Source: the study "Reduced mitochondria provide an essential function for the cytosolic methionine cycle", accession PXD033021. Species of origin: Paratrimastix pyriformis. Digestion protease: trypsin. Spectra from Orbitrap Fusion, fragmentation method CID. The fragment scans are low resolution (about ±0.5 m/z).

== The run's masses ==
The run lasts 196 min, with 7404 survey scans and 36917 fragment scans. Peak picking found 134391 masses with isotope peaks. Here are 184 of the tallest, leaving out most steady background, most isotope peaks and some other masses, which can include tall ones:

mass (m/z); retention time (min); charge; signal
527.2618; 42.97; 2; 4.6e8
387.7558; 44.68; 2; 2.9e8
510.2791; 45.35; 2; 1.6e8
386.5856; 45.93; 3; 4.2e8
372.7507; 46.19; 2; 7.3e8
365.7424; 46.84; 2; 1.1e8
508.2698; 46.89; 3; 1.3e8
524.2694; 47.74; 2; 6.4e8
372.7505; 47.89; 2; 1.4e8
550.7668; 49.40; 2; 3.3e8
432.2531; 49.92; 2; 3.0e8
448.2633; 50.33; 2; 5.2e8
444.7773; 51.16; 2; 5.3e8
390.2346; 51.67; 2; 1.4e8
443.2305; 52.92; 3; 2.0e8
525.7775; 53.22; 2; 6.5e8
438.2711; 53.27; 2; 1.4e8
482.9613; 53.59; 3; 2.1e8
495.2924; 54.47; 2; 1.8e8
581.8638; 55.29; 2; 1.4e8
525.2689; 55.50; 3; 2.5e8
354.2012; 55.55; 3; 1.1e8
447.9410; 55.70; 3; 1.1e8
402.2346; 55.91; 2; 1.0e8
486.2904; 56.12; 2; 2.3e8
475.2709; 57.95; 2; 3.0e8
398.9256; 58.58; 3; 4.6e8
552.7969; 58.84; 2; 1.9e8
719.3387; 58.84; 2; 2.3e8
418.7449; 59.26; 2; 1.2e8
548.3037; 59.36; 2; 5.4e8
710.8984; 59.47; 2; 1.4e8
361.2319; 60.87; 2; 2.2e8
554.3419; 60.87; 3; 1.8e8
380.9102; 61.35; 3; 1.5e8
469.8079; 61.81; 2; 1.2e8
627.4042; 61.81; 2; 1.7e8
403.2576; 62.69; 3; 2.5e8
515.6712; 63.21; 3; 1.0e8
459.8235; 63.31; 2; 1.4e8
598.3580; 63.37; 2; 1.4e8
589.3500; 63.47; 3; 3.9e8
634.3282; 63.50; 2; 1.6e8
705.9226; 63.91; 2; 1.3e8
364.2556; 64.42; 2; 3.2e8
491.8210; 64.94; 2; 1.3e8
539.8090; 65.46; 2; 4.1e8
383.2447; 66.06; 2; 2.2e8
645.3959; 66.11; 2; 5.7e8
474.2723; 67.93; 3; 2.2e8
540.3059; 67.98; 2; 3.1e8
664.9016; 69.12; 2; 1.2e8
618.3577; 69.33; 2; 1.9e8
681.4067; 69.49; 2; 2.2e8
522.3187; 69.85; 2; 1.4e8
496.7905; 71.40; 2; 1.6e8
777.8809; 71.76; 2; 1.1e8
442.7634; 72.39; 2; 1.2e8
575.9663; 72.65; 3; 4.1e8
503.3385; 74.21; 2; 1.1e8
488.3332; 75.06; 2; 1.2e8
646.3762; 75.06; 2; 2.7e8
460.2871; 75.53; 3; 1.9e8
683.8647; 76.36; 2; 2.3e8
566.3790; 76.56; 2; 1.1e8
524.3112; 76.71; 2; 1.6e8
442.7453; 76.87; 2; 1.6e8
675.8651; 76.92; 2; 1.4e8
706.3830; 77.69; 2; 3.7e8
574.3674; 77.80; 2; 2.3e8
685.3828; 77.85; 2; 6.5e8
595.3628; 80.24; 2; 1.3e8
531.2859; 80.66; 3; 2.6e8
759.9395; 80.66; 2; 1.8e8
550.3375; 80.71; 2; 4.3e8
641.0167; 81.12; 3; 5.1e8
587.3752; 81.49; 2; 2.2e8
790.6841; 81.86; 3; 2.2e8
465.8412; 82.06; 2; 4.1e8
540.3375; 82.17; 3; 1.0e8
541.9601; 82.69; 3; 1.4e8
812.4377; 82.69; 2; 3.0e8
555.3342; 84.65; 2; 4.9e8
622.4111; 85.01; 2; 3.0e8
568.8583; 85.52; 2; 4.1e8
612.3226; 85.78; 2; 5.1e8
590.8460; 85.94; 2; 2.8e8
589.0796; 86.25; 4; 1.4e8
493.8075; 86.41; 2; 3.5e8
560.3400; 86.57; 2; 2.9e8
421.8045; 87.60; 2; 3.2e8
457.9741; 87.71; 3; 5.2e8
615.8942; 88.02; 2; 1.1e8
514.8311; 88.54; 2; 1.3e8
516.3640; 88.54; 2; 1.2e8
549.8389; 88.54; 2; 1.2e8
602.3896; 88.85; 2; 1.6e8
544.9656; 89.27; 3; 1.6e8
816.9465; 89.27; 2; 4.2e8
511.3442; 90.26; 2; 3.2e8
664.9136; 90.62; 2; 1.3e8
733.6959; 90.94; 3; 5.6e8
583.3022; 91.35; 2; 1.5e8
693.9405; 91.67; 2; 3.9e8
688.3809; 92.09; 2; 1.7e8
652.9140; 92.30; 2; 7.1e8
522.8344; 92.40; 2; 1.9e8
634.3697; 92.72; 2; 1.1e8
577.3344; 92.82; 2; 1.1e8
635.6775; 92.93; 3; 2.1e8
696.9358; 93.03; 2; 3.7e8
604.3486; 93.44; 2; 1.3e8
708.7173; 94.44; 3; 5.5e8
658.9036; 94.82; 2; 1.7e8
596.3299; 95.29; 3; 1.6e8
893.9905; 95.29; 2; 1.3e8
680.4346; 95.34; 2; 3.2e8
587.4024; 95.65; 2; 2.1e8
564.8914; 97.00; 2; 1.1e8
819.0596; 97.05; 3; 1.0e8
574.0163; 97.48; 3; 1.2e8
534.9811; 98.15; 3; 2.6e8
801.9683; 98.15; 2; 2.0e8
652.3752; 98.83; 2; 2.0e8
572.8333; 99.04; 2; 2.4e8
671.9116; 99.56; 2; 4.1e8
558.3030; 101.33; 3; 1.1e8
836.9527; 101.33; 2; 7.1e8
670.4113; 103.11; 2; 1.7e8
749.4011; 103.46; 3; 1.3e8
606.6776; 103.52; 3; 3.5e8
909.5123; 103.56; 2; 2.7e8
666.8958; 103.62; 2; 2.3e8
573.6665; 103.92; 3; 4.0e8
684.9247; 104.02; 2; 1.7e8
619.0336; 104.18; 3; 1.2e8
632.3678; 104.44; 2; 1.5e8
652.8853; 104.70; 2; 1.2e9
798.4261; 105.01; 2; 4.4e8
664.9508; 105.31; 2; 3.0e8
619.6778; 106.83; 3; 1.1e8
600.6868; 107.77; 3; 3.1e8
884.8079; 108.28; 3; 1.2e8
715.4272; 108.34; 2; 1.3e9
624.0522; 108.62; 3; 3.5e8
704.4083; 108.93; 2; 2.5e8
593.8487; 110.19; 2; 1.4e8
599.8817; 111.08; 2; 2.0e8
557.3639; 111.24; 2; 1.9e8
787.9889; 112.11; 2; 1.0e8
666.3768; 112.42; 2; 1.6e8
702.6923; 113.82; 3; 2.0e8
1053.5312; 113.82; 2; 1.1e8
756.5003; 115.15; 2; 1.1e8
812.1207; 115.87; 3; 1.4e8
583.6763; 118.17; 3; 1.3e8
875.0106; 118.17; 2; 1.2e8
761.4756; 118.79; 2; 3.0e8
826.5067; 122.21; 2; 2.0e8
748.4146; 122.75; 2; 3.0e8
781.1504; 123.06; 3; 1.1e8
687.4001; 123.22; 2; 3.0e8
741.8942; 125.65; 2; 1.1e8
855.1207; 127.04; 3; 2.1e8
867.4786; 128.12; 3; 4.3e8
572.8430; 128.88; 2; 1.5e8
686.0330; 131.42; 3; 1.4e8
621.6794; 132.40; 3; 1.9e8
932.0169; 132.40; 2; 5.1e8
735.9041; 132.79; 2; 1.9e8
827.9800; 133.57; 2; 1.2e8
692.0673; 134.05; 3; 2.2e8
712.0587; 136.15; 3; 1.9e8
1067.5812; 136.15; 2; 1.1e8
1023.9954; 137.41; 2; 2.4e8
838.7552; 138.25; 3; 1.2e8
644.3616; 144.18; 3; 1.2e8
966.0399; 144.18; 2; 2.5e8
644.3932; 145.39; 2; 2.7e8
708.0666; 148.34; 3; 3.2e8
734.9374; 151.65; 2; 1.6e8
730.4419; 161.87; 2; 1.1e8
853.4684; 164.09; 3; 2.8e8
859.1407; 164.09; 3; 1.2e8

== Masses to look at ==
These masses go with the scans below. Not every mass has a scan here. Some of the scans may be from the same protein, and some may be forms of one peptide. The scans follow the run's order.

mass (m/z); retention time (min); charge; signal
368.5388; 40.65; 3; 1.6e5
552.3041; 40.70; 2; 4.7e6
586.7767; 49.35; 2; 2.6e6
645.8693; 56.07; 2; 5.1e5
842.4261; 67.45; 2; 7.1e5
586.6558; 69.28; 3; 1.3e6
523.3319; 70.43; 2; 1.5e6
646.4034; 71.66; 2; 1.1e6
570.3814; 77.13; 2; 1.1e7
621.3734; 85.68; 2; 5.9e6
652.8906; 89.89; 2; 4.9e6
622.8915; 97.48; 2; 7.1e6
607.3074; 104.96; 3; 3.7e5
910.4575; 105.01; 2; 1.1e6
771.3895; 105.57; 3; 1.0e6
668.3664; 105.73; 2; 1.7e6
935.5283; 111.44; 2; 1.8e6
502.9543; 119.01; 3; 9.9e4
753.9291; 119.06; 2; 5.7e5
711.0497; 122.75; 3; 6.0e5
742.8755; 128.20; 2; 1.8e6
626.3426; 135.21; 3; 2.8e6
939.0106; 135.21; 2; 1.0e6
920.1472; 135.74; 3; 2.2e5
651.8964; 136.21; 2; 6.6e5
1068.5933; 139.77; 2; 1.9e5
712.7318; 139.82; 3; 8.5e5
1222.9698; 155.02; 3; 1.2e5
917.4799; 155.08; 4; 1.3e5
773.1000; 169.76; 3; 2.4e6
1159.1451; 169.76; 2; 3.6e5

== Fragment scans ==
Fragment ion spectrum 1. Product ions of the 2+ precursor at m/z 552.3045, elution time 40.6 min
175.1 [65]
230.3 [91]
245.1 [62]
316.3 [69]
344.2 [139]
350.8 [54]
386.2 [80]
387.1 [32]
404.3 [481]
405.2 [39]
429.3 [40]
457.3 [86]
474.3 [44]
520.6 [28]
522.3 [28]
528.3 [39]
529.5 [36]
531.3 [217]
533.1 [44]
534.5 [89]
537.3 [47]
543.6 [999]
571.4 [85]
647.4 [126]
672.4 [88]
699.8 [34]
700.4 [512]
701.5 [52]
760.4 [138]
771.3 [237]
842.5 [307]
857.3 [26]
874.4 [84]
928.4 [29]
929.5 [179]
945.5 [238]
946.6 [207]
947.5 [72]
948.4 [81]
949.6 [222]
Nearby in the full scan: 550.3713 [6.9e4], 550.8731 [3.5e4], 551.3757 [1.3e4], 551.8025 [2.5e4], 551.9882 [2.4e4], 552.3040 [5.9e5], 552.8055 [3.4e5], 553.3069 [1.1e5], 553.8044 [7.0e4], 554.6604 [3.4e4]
Top candidate: (+229.16)-NLNEAASR - fairly high
Fragment annotation: 175.1 [y1] | 245.1 [y2-17] | 344.2 [b1] | 386.2 [y4-18] | 404.3 [y4] | 405.2 [y4 M+1] | 429.3 [a2] | 457.3 [b2] | 543.6 [parent-18^2] | 571.4 [b3] | 647.4 [y6] | 672.4 [a4] | 700.4 [b4] | 701.5 [b4 M+1] | 760.4 [y7] | 771.3 [b5] | 842.5 [b6] | 929.5 [b7]

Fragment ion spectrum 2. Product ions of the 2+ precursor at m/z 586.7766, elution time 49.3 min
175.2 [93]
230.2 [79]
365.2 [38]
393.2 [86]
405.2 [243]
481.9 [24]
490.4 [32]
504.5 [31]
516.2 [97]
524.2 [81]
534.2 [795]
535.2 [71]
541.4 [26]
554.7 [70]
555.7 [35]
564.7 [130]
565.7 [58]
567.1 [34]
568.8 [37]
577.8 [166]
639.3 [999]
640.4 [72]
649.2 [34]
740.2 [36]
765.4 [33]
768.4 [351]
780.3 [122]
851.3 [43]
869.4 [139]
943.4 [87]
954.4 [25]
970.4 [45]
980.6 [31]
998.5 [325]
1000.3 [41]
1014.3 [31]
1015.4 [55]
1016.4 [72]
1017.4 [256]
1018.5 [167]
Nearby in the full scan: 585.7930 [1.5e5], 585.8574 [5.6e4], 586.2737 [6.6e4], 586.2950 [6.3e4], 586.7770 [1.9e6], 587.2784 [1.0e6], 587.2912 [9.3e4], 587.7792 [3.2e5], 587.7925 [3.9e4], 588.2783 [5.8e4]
Top candidate: (+229.16)-YMDETER - high
Fragment annotation: 175.2 [y1] | 365.2 [a1] | 393.2 [b1] | 405.2 [y3] | 516.2 [y4-18] | 524.2 [b2] | 534.2 [y4] | 535.2 [y4 M+1] | 577.8 [parent-18^2] | 639.3 [b3] | 640.4 [b3 M+1] | 649.2 [y5] | 768.4 [b4] | 780.3 [y6] | 851.3 [b5-18] | 869.4 [b5] | 970.4 [a6] | 980.6 [b6-18] | 998.5 [b6]

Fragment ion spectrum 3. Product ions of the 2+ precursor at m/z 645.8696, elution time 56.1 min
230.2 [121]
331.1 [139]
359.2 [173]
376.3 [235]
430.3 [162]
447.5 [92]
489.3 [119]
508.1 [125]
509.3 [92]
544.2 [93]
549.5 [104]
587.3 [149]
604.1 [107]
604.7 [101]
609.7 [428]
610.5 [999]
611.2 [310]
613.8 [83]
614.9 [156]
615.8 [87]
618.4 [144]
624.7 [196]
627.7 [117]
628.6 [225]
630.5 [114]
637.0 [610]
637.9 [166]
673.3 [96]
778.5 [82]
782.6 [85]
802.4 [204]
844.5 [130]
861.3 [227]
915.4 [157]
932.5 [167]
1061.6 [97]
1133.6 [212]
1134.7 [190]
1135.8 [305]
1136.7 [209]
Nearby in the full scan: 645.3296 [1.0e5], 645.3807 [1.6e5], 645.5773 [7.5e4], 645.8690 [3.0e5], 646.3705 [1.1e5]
Top candidate: (+229.16)-EANEELK(+229.16) - high
Fragment annotation: 331.1 [a1] | 359.2 [b1] | 376.3 [y1] | 430.3 [b2] | 489.3 [y2] | 544.2 [b3] | 618.4 [y3] | 637.0 [parent-18^2] | 673.3 [b4] | 802.4 [b5] | 844.5 [y5-17] | 915.4 [b6] | 932.5 [y6]

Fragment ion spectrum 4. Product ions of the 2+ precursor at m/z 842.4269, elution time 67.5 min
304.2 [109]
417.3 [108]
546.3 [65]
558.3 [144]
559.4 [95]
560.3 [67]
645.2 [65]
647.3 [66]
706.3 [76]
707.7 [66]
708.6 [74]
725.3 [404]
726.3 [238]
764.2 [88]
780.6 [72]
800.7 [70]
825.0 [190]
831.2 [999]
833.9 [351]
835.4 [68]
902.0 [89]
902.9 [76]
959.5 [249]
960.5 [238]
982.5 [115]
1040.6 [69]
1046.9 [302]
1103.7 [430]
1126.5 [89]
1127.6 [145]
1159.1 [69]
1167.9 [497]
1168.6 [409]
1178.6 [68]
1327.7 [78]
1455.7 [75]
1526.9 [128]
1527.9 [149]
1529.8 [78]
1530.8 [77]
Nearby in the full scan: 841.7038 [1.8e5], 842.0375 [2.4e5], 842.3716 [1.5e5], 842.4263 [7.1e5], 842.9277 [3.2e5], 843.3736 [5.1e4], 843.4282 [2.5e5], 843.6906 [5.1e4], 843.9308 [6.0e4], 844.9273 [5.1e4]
Top candidate: (+229.16)-GAAESAQDSMMK(+229.16) - fairly high
Fragment annotation: 558.3 [b4] | 645.2 [b5] | 725.3 [y4] | 726.3 [y4 M+1] | 959.5 [b8] | 1126.5 [y8]

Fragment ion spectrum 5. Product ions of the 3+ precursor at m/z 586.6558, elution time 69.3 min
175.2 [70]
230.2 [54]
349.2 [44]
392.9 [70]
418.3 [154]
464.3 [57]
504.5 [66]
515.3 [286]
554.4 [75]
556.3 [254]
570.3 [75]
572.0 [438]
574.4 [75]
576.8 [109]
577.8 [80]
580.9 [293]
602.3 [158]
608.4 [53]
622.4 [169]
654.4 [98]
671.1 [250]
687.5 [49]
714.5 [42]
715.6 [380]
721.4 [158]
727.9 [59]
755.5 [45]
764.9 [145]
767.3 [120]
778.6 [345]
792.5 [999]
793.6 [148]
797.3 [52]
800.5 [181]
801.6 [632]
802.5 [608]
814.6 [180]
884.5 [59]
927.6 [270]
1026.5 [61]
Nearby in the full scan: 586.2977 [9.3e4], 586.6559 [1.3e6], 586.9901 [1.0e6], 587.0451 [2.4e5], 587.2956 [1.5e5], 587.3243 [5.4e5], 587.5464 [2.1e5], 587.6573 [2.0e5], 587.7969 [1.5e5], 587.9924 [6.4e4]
Top candidate: (+229.16)-STPSLVC(+57.02)IRPNER - high
Fragment annotation: 175.2 [y1] | 392.9 [y6^2] | 418.3 [y3 or b2] | 515.3 [y4 or b3] | 574.4 [a4] | 580.9 [parent-18^3] | 602.3 [b4] | 622.4 [y10^2 or b9^2] | 654.4 [y5-17] | 671.1 [b10^2 or y11^2] | 687.5 [a5] | 715.6 [b5] | 721.4 [y12^2] | 727.9 [b11^2] | 767.3 [y6-17] | 792.5 [b12^2] | 814.6 [b6] | 1026.5 [y8-17]

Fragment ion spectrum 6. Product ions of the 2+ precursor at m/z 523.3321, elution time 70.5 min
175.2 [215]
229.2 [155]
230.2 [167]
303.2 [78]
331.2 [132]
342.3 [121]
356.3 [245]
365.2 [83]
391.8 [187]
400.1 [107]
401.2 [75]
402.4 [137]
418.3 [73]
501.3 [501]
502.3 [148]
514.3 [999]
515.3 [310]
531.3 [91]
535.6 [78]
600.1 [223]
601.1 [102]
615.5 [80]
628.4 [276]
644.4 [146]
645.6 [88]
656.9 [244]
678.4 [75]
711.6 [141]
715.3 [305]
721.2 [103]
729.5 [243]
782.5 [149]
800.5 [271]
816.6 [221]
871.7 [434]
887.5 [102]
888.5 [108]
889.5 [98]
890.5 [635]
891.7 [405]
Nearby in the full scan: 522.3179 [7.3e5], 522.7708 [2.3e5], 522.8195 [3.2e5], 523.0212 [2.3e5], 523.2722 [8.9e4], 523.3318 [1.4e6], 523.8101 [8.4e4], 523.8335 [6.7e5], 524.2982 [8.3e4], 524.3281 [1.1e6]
Top candidate: (+229.16)-TALLTAAR - high
Fragment annotation: 175.2 [y1] | 229.2 [y2-17] | 303.2 [a1] | 331.2 [b1] | 402.4 [b2] | 418.3 [y4] | 514.3 [parent-18^2] | 531.3 [y5] | 628.4 [b4] | 644.4 [y6] | 715.3 [y7] | 729.5 [b5] | 782.5 [b6-18] | 800.5 [b6] | 871.7 [b7]

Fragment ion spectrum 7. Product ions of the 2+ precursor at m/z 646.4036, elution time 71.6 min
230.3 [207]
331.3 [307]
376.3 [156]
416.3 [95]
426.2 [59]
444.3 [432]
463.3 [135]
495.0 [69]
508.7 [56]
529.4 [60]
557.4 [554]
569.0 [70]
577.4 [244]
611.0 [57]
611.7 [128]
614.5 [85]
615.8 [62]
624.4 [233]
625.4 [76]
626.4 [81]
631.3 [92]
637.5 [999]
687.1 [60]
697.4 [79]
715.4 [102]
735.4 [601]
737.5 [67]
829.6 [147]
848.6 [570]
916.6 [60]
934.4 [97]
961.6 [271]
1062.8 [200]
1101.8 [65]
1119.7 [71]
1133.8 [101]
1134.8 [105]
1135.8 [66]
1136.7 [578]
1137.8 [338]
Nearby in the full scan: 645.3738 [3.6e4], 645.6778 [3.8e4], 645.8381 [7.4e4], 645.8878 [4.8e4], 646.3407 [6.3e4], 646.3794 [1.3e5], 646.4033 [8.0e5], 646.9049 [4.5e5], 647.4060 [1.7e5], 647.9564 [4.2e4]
Top candidate: (+229.16)-TILSANSK(+229.16) - high
Fragment annotation: 331.3 [b1] | 376.3 [y1] | 416.3 [a2] | 426.2 [b2-18] | 444.3 [b2] | 463.3 [y2] | 529.4 [a3] | 557.4 [b3] | 577.4 [y3] | 626.4 [b4-18] | 631.3 [y4-17] | 637.5 [parent-18^2] | 697.4 [b5-18] | 715.4 [b5] | 735.4 [y5] | 829.6 [b6] | 848.6 [y6] | 916.6 [b7] | 961.6 [y7]

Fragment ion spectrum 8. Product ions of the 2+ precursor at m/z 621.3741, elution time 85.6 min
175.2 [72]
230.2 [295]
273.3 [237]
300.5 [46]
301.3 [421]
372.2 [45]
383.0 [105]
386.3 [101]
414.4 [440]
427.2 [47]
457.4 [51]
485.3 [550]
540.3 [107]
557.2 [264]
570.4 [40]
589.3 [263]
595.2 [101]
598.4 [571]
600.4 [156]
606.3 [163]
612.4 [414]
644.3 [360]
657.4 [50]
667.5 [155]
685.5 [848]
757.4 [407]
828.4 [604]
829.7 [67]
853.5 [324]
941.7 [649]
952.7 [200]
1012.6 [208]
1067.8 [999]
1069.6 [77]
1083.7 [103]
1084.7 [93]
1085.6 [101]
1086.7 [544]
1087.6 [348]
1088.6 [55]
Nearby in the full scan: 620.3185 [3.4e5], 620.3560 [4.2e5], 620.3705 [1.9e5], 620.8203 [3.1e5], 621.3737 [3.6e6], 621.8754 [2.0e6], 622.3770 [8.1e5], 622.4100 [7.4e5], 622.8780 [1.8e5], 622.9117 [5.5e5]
Top candidate: (+229.16)-ALALSPAVDR - high
Fragment annotation: 175.2 [y1] | 273.3 [a1] | 301.3 [b1] | 372.2 [y3-17] | 386.3 [a2] | 414.4 [b2] | 457.4 [a3] | 485.3 [b3] | 540.3 [y5-17] | 557.2 [y5] | 570.4 [a4] | 598.4 [b4] | 612.4 [parent-18^2] | 644.3 [y6] | 657.4 [a5] | 667.5 [b5-18] | 685.5 [b5] | 757.4 [y7] | 828.4 [y8] | 853.5 [b7] | 941.7 [y9] | 952.7 [b8] | 1067.8 [b9]

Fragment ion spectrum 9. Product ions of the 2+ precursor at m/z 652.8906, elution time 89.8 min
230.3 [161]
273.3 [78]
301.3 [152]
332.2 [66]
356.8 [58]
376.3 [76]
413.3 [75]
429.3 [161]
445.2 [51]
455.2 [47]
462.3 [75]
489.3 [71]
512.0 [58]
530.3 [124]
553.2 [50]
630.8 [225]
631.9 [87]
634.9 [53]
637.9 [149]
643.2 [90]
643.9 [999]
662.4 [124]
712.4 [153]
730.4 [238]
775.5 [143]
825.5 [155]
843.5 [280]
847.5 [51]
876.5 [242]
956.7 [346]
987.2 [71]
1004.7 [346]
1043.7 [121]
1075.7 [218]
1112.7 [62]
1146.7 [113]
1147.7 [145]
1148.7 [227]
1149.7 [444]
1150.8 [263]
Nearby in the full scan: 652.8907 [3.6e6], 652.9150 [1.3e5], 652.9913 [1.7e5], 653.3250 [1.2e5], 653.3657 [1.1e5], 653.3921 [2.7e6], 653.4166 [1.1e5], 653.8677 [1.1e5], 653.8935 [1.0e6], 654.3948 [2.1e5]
Top candidate: (+229.16)-AQTLSILSSR - high
Fragment annotation: 273.3 [a1] | 301.3 [b1] | 429.3 [b2] | 445.2 [y4-17] | 462.3 [y4] | 530.3 [b3] | 643.9 [parent-18^2] | 662.4 [y6] | 712.4 [b5-18] | 730.4 [b5] | 775.5 [y7] | 825.5 [b6-18] | 843.5 [b6] | 876.5 [y8] | 956.7 [b7] | 1004.7 [y9] | 1043.7 [b8] | 1112.7 [b9-18]

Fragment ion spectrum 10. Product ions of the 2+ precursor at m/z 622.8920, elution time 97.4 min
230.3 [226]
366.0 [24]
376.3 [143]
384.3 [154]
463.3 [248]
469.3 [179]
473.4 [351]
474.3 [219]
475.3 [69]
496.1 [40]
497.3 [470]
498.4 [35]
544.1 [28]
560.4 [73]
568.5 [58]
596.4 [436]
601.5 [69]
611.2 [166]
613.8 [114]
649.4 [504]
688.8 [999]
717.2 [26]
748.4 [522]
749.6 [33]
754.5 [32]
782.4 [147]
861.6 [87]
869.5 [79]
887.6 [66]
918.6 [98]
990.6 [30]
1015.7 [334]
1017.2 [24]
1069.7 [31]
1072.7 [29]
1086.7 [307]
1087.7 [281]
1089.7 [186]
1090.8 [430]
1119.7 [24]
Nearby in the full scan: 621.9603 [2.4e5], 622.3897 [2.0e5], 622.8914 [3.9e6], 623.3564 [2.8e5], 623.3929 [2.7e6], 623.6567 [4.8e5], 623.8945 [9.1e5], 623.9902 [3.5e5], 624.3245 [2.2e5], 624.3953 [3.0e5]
Top candidate: (+229.16)-PGIVWSK(+229.16) - high
Fragment annotation: 376.3 [y1] | 384.3 [b2] | 463.3 [y2] | 469.3 [a3] | 497.3 [b3] | 498.4 [b3 M+1] | 568.5 [a4] | 596.4 [b4] | 613.8 [parent-18^2] | 649.4 [y3] | 748.4 [y4] | 754.5 [a5] | 782.4 [b5] | 861.6 [y5] | 869.5 [b6] | 918.6 [y6]

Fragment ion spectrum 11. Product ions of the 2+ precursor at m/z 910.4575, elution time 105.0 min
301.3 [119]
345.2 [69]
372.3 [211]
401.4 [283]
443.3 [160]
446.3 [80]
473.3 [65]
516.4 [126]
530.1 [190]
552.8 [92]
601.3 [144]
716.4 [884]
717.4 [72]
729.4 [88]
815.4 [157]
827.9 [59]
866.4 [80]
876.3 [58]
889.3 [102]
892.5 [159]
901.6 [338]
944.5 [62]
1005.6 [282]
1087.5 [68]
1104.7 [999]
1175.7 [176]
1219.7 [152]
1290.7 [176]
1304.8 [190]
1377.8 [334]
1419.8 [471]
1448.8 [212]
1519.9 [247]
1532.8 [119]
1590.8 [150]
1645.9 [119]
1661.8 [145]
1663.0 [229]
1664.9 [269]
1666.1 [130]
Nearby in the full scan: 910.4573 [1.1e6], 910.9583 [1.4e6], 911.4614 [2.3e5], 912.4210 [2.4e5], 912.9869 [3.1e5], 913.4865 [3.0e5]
Top candidate: (+229.16)-AGDLM(+15.99)APGM(+15.99)QAPMLR - fairly high
Fragment annotation: 301.3 [b1] | 401.4 [y3-18] | 473.3 [b3] | 516.4 [y4] | 1304.8 [b11] | 1519.9 [y14] | 1532.8 [b13] | 1645.9 [b14]

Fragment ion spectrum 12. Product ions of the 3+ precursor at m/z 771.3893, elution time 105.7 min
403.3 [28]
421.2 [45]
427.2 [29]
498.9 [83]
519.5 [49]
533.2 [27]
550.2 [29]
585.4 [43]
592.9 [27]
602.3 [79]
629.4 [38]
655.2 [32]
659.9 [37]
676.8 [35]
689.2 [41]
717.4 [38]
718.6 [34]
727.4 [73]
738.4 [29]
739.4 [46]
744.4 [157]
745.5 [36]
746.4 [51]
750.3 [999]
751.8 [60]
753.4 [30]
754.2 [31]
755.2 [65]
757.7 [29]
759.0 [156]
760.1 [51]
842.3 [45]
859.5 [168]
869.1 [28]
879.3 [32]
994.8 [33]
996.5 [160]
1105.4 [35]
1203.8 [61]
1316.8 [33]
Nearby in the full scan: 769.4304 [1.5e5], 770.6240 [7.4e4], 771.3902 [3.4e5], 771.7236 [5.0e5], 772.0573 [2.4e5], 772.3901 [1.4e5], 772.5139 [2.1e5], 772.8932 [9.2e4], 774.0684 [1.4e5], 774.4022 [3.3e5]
Top candidate: (+229.16)-C(+57.02)GELGLTNEIHDDLLNNR - high
Fragment annotation: 403.3 [y3] | 498.9 [y8^2] | 602.3 [b9^2] | 629.4 [y5] | 676.8 [y11^2] | 689.2 [b4] | 744.4 [y6] | 745.5 [y6 M+1] | 746.4 [b5] | 859.5 [y7 or b6] | 869.1 [y15^2] | 996.5 [y8] | 1203.8 [b9] | 1316.8 [b10]

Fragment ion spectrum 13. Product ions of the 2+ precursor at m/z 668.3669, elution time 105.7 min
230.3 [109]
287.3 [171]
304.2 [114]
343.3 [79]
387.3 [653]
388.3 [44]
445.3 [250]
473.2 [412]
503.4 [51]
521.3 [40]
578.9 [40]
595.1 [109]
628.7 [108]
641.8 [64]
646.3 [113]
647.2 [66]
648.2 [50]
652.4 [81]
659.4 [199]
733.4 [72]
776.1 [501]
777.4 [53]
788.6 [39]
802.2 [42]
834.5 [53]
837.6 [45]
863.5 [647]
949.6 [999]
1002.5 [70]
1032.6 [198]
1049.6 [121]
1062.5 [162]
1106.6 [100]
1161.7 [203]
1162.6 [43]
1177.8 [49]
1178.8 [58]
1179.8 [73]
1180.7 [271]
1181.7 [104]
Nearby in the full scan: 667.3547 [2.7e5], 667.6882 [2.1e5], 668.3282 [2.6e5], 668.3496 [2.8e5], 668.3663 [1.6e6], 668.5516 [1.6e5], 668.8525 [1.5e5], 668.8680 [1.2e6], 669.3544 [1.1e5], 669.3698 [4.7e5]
Top candidate: (+229.16)-GWPYTDIVR - high
Fragment annotation: 287.3 [b1] | 387.3 [y3] | 388.3 [y3 M+1] | 445.3 [a2] | 473.2 [b2] | 659.4 [parent-18^2] | 733.4 [b4] | 834.5 [b5] | 863.5 [y7] | 949.6 [b6] | 1032.6 [y8-17] | 1049.6 [y8] | 1062.5 [b7] | 1161.7 [b8] | 1162.6 [b8 M+1]

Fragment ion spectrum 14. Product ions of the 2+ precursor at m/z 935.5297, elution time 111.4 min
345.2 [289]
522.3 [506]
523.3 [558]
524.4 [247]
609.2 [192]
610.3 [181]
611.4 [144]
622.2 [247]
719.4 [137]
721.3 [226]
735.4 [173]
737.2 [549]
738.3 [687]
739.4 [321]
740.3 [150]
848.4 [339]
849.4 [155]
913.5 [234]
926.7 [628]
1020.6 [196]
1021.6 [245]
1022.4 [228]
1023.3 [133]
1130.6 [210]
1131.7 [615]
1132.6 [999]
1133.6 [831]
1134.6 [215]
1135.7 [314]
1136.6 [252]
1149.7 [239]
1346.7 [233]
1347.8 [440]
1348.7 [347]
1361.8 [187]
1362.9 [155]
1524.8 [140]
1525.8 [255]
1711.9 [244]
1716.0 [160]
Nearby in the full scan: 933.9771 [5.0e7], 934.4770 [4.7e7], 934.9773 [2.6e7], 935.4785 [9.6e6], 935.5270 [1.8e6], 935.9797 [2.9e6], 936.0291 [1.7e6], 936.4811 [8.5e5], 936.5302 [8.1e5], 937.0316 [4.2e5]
Top candidate: (+229.16)-SSFAVC(+57.02)NLSTVVK(+229.16) - low
Fragment annotation: 523.3 [a3] | 622.2 [b4] | 721.3 [b5] | 926.7 [parent-18^2] | 1149.7 [y8]

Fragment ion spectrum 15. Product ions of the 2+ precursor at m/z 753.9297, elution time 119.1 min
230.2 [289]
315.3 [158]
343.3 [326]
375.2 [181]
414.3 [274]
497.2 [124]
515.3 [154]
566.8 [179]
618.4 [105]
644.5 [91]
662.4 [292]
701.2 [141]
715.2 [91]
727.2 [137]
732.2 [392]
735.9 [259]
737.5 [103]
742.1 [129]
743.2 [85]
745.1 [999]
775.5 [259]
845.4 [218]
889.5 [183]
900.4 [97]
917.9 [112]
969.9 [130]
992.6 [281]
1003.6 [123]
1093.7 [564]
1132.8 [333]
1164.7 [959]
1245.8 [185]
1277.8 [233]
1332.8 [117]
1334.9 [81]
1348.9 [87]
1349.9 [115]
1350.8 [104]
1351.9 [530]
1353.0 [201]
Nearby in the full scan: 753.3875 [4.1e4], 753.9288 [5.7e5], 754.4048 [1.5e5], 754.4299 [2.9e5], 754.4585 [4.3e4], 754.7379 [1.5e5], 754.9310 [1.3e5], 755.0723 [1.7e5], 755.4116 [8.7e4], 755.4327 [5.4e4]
Top candidate: (+229.16)-IATFLNNELSR - high
Fragment annotation: 315.3 [a1] | 343.3 [b1] | 375.2 [y3] | 414.3 [b2] | 497.2 [b3-18 or y8^2] | 515.3 [b3] | 618.4 [y5] | 644.5 [b4-18] | 662.4 [b4] | 732.2 [y6] | 745.1 [parent-18^2] | 775.5 [b5] | 845.4 [y7] | 889.5 [b6] | 992.6 [y8] | 1003.6 [b7] | 1093.7 [y9] | 1132.8 [b8] | 1164.7 [y10] | 1245.8 [b9] | 1332.8 [b10]

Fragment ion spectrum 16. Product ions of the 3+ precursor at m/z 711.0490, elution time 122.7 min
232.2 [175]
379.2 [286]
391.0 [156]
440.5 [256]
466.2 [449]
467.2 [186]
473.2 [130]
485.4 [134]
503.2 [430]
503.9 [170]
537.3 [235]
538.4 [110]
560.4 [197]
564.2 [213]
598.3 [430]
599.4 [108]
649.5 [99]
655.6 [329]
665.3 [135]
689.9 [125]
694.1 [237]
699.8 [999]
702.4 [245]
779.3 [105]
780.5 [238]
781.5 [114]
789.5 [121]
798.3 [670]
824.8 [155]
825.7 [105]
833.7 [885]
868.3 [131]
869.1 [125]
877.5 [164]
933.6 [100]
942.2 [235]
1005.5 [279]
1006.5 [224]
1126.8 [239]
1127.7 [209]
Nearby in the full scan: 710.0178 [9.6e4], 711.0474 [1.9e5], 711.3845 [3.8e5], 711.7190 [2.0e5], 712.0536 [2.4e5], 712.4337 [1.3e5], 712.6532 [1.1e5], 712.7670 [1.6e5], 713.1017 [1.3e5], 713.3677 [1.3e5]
Top candidate: (+229.16)-AIAILSVDNPENQASFGR - high
Fragment annotation: 232.2 [y2] | 379.2 [y3] | 466.2 [y4] | 467.2 [y4 M+1] | 485.4 [b3] | 503.2 [y9^2] | 537.3 [y5] | 538.4 [y5 M+1] | 560.4 [y10^2] | 564.2 [b9^2] | 598.3 [b4] | 599.4 [b4 M+1] | 665.3 [y6] | 779.3 [y7] | 780.5 [b6-18] | 781.5 [b6-18 M+1] | 798.3 [b13^2] | 833.7 [b14^2] | 877.5 [b15^2] | 1005.5 [y9] | 1006.5 [y9 M+1] | 1126.8 [b9] | 1127.7 [b9 M+1]

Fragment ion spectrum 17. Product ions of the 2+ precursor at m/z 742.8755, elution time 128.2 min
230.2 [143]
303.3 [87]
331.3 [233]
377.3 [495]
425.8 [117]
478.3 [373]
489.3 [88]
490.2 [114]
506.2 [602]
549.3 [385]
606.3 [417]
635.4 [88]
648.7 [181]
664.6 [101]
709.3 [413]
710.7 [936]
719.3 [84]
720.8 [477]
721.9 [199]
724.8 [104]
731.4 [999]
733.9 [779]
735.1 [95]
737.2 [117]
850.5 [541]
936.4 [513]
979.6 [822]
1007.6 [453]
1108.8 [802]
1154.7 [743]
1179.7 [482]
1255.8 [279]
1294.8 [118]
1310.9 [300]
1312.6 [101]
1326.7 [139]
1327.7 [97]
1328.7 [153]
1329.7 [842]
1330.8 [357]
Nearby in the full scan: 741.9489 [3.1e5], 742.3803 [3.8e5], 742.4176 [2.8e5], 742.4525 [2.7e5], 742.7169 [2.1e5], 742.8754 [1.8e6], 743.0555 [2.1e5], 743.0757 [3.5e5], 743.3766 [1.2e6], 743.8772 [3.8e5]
Top candidate: (+229.16)-TFAGMLEEAMR - high
Fragment annotation: 303.3 [a1] | 331.3 [b1] | 377.3 [y3] | 478.3 [b2] | 489.3 [y4-17] | 506.2 [y4] | 549.3 [b3] | 606.3 [b4] | 635.4 [y5] | 719.3 [b5-18] | 733.9 [parent-18^2] | 737.2 [b5] | 850.5 [b6] | 936.4 [y8] | 979.6 [b7] | 1007.6 [y9] | 1108.8 [b8] | 1154.7 [y10] | 1179.7 [b9] | 1310.9 [b10]

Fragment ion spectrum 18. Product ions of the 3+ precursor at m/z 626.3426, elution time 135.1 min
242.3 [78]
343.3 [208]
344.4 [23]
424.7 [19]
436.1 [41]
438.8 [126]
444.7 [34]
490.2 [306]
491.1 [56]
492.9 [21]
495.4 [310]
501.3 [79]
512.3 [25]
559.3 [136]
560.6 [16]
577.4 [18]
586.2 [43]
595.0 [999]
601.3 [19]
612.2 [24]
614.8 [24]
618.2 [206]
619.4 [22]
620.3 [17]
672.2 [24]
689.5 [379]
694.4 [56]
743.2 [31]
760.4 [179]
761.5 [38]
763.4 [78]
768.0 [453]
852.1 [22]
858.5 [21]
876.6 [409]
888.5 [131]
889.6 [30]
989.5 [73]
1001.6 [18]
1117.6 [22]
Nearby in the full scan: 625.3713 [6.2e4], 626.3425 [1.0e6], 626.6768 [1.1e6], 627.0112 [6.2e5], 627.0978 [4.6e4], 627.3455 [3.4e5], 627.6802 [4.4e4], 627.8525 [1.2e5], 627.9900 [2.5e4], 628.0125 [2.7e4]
Top candidate: (+229.16)-AEFEGILQAAQFPAR - high
Fragment annotation: 343.3 [y3] | 438.8 [b6^2] | 444.7 [y8^2] | 490.2 [y4] | 491.1 [y4 M+1] | 495.4 [b7^2] | 501.3 [y9^2] | 559.3 [b8^2 or b3-18] | 577.4 [b3] | 595.0 [b9^2] | 618.2 [y5] | 689.5 [y6] | 694.4 [b11^2] | 760.4 [y7] | 761.5 [y7 M+1] | 763.4 [b5] | 768.0 [b12^2] | 852.1 [b14^2] | 858.5 [b6-18] | 876.6 [b6] | 888.5 [y8] | 889.6 [y8 M+1] | 989.5 [b7] | 1001.6 [y9] | 1117.6 [b8]

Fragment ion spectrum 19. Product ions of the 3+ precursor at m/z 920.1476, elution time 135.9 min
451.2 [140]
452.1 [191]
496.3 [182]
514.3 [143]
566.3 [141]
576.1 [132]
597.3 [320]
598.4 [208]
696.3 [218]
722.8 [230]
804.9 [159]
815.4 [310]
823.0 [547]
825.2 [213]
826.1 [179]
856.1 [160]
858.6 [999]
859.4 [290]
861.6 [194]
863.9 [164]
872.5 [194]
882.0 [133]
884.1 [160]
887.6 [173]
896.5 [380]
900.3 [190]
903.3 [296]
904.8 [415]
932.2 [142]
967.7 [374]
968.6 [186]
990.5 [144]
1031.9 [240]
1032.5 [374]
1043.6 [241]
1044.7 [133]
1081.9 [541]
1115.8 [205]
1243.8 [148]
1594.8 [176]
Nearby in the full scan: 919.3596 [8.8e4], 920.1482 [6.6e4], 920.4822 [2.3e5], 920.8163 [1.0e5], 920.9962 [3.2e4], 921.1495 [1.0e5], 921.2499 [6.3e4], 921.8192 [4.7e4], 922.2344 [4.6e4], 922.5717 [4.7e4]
Top candidate: (+229.16)-VGQPHLEPDELAEAFAEVPEPVR - high
Fragment annotation: 496.3 [b3-18] | 514.3 [b3] | 597.3 [y5] | 696.3 [y6] | 722.8 [b11^2] | 823.0 [b13^2] | 858.6 [b14^2] | 861.6 [b6] | 896.5 [y8] | 932.2 [b15^2] | 967.7 [b16^2] | 990.5 [b7] | 1032.5 [b17^2] | 1043.6 [y9] | 1044.7 [y9 M+1] | 1081.9 [b18^2]

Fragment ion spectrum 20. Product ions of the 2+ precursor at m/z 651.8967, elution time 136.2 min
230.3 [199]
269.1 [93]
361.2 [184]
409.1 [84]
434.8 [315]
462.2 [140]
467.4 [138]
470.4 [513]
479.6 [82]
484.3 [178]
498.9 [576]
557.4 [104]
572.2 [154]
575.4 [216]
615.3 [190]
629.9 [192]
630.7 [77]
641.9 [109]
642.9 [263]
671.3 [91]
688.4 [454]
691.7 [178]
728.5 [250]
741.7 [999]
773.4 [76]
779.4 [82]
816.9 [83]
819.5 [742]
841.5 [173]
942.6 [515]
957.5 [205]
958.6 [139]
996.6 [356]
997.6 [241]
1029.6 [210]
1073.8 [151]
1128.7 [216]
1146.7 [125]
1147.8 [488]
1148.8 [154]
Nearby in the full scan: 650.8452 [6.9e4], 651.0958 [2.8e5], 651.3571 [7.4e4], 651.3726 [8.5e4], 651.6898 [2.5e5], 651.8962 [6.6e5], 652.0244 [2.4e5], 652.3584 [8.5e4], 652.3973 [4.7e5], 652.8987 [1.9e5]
Top candidate: (+229.16)-MTLLMPLVR - high
Fragment annotation: 361.2 [b1] | 462.2 [b2] | 467.4 [y4-17] | 484.3 [y4] | 557.4 [b3-18] | 575.4 [b3] | 615.3 [y5] | 642.9 [parent-18^2] | 688.4 [b4] | 728.5 [y6] | 819.5 [b5] | 841.5 [y7] | 942.6 [y8] | 1029.6 [b7] | 1128.7 [b8]

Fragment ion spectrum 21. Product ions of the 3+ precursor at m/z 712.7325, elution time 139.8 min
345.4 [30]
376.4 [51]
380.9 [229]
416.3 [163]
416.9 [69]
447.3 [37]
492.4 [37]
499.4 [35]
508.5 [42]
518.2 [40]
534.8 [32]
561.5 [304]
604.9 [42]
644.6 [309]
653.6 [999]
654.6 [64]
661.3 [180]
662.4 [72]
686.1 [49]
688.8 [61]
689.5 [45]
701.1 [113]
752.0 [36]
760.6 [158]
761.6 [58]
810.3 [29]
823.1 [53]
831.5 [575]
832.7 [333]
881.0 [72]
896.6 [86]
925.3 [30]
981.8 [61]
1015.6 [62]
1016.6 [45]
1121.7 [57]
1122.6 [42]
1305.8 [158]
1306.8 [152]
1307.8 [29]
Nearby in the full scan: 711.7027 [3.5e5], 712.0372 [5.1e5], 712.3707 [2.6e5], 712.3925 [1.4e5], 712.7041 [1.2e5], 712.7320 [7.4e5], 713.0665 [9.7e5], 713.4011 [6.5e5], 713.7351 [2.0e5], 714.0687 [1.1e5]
Top candidate: (+229.16)-FVGQVAPSPQGTFVFGLR - high
Fragment annotation: 345.4 [y3] | 380.9 [b5^2] | 416.3 [b6^2] | 492.4 [y4] | 561.5 [y10^2] | 604.9 [y11^2] | 644.6 [y12-18^2] | 653.6 [y12^2] | 661.3 [b4] | 662.4 [b4 M+1] | 688.8 [y13^2] | 760.6 [b5] | 761.6 [b5 M+1] | 823.1 [b14^2] | 896.6 [y8 or b15^2] | 925.3 [b16^2] | 981.8 [b17^2] | 1015.6 [b8] | 1016.6 [b8 M+1] | 1121.7 [y10] | 1122.6 [y10 M+1] | 1305.8 [y12] | 1306.8 [y12 M+1]

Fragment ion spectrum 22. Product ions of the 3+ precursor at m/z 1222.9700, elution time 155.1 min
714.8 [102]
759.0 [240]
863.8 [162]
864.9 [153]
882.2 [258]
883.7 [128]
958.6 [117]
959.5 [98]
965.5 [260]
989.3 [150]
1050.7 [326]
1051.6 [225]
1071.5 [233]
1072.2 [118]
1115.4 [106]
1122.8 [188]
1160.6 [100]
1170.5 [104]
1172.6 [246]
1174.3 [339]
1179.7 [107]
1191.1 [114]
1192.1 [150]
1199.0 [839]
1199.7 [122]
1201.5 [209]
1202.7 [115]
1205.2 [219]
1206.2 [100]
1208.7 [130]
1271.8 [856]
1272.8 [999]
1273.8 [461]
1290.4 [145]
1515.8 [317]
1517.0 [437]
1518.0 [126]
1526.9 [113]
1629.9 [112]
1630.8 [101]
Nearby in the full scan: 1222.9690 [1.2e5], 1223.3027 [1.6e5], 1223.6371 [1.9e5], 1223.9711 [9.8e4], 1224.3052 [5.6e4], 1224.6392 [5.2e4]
Top candidate: (+229.16)-LWANEDTLVPGTPDLWNPEAPAPAPVHGLGFR - fairly high
Fragment annotation: 958.6 [b6] | 965.5 [y18^2] | 1050.7 [y10] | 1051.6 [y10 M+1] | 1071.5 [y20^2] | 1172.6 [b8] | 1199.0 [y23^2] | 1271.8 [b9] | 1272.8 [y13-17] | 1515.8 [y15] | 1526.9 [b12] | 1629.9 [y16] | 1630.8 [y16 M+1]

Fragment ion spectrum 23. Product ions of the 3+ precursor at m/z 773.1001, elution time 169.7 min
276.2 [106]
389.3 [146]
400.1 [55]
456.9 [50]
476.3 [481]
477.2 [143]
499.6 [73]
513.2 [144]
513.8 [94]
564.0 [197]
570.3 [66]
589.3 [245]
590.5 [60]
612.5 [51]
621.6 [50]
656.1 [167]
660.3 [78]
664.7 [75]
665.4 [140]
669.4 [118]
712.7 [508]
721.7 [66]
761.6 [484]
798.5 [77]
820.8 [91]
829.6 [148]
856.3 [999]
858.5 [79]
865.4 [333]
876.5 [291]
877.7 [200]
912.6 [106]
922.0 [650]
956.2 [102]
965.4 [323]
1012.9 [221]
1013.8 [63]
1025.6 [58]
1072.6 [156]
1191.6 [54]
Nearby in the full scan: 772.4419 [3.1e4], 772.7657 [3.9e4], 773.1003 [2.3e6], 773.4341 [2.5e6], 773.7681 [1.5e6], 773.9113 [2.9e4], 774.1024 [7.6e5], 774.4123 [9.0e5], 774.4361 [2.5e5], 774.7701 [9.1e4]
Top candidate: (+229.16)-AVVAVENLTDSIDTALSLTR - high
Fragment annotation: 276.2 [y2] | 389.3 [y3] | 400.1 [b2] | 456.9 [b7^2] | 476.3 [y4] | 477.2 [y4 M+1] | 564.0 [b9^2] | 570.3 [b4] | 589.3 [y5] | 590.5 [y5 M+1] | 612.5 [b10-18^2] | 621.6 [b10^2] | 656.1 [b11-18^2] | 660.3 [y6] | 669.4 [b5] | 712.7 [b12-18^2] | 721.7 [b12^2] | 761.6 [y7] | 798.5 [b6] | 829.6 [b14^2] | 858.5 [y8-18] | 865.4 [b15^2] | 876.5 [y8] | 912.6 [b7 or b16-18^2] | 922.0 [b16^2] | 956.2 [b17-18^2] | 965.4 [b17^2] | 1025.6 [b8] | 1072.6 [b19^2] | 1191.6 [y11]

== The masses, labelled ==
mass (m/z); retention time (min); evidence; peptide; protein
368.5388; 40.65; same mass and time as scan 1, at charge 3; (+229.16)-NLNEAASR; -
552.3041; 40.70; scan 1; (+229.16)-NLNEAASR; -
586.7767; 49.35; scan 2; (+229.16)-YMDETER; Heat shock 70 kDa protein 14 (A0ABQ8UEE5)
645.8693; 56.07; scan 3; (+229.16)-EANEELK(+229.16); Viral life cyclerelated protein (A0ABQ8UIS8)
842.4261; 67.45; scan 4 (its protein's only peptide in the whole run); (+229.16)-GAAESAQDSMMK(+229.16); ODAD1 central coiled coil region domain-containing protein (A0ABQ8UTX8) (rests on one peptide)
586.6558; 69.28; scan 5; (+229.16)-STPSLVC(+57.02)IRPNER; Heat shock 70 kDa protein 14 (A0ABQ8UEE5)
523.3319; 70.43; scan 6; (+229.16)-TALLTAAR; Heat shock 70 kDa protein 14 (A0ABQ8UEE5)
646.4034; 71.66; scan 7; (+229.16)-TILSANSK(+229.16); Heat shock 70 kDa protein 14 (A0ABQ8UEE5)
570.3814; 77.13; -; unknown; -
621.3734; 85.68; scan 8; (+229.16)-ALALSPAVDR; Heat shock 70 kDa protein 14 (A0ABQ8UEE5)
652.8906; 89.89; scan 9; (+229.16)-AQTLSILSSR; Viral life cyclerelated protein (A0ABQ8UIS8)
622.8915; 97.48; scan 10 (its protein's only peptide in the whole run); (+229.16)-PGIVWSK(+229.16); Uncharacterized protein (A0ABQ8UAC9) (rests on one peptide)
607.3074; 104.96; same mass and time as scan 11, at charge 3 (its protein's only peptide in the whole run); (+229.16)-AGDLM(+15.99)APGM(+15.99)QAPMLR; Mediator of RNA polymerase II transcription subunit 13 (A0ABQ8URG4) (rests on one peptide)
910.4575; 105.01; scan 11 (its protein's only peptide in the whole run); (+229.16)-AGDLM(+15.99)APGM(+15.99)QAPMLR; Mediator of RNA polymerase II transcription subunit 13 (A0ABQ8URG4) (rests on one peptide)
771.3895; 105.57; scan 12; (+229.16)-C(+57.02)GELGLTNEIHDDLLNNR; Viral life cyclerelated protein (A0ABQ8UIS8)
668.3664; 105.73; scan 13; (+229.16)-GWPYTDIVR; Proteasome activator subunit 4 (A0ABQ8UJY1)
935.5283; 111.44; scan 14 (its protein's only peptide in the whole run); (+229.16)-SSFAVC(+57.02)NLSTVVK(+229.16) (uncertain); ornithine decarboxylase (A0ABQ8UN30), if the peptide is right (rests on one peptide)
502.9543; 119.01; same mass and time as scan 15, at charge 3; (+229.16)-IATFLNNELSR; Heat shock 70 kDa protein 14 (A0ABQ8UEE5)
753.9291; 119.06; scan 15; (+229.16)-IATFLNNELSR; Heat shock 70 kDa protein 14 (A0ABQ8UEE5)
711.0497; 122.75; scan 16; (+229.16)-AIAILSVDNPENQASFGR; Vacuolar protein 8 (A0ABQ8U4Y8)
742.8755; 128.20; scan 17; (+229.16)-TFAGMLEEAMR; Heat shock 70 kDa protein 14 (A0ABQ8UEE5)
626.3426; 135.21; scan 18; (+229.16)-AEFEGILQAAQFPAR; Heat shock 70 kDa protein 14 (A0ABQ8UEE5)
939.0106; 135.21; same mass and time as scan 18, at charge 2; (+229.16)-AEFEGILQAAQFPAR; Heat shock 70 kDa protein 14 (A0ABQ8UEE5)
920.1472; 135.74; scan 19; (+229.16)-VGQPHLEPDELAEAFAEVPEPVR; a variant or close relative of Vacuolar protein 8 (A0ABQ8U4Y8)
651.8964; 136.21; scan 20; (+229.16)-MTLLMPLVR; Proteasome activator subunit 4 (A0ABQ8UJY1)
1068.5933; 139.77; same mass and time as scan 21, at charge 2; (+229.16)-FVGQVAPSPQGTFVFGLR; Heat shock 70 kDa protein 14 (A0ABQ8UEE5)
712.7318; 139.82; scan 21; (+229.16)-FVGQVAPSPQGTFVFGLR; Heat shock 70 kDa protein 14 (A0ABQ8UEE5)
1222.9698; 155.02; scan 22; (+229.16)-LWANEDTLVPGTPDLWNPEAPAPAPVHGLGFR; Proteasome activator subunit 4 (A0ABQ8UJY1)
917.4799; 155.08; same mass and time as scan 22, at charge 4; (+229.16)-LWANEDTLVPGTPDLWNPEAPAPAPVHGLGFR; Proteasome activator subunit 4 (A0ABQ8UJY1)
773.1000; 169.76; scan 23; (+229.16)-AVVAVENLTDSIDTALSLTR; Heat shock 70 kDa protein 14 (A0ABQ8UEE5)
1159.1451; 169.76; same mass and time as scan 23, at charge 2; (+229.16)-AVVAVENLTDSIDTALSLTR; Heat shock 70 kDa protein 14 (A0ABQ8UEE5)

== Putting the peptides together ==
- Scans 2, 5, 6, 7, 8, 15, 17, 18, 21 and 23: 10 peptides of Heat shock 70 kDa protein 14 (PAPYR_6858, A0ABQ8UEE5). These scans cover residues 28-51, 178-185, 308-350, 627-644, 822-832, 868-874 and 1191-1200 of its 1232 residues.
- Scans 3, 9 and 12: 3 peptides of Viral life cyclerelated protein (PAPYR_4930, A0ABQ8UIS8). These scans cover residues 134-143, 460-477 and 644-650 of its 1254 residues.
- Scans 13, 20 and 22: 3 peptides of Proteasome activator subunit 4 (PAPYR_5487, A0ABQ8UJY1). These scans cover residues 1259-1299 and 1414-1422 of its 1500 residues.
- Scans 16 and 19: 2 peptides of Vacuolar protein 8 (PAPYR_12040, A0ABQ8U4Y8) or of its close relatives.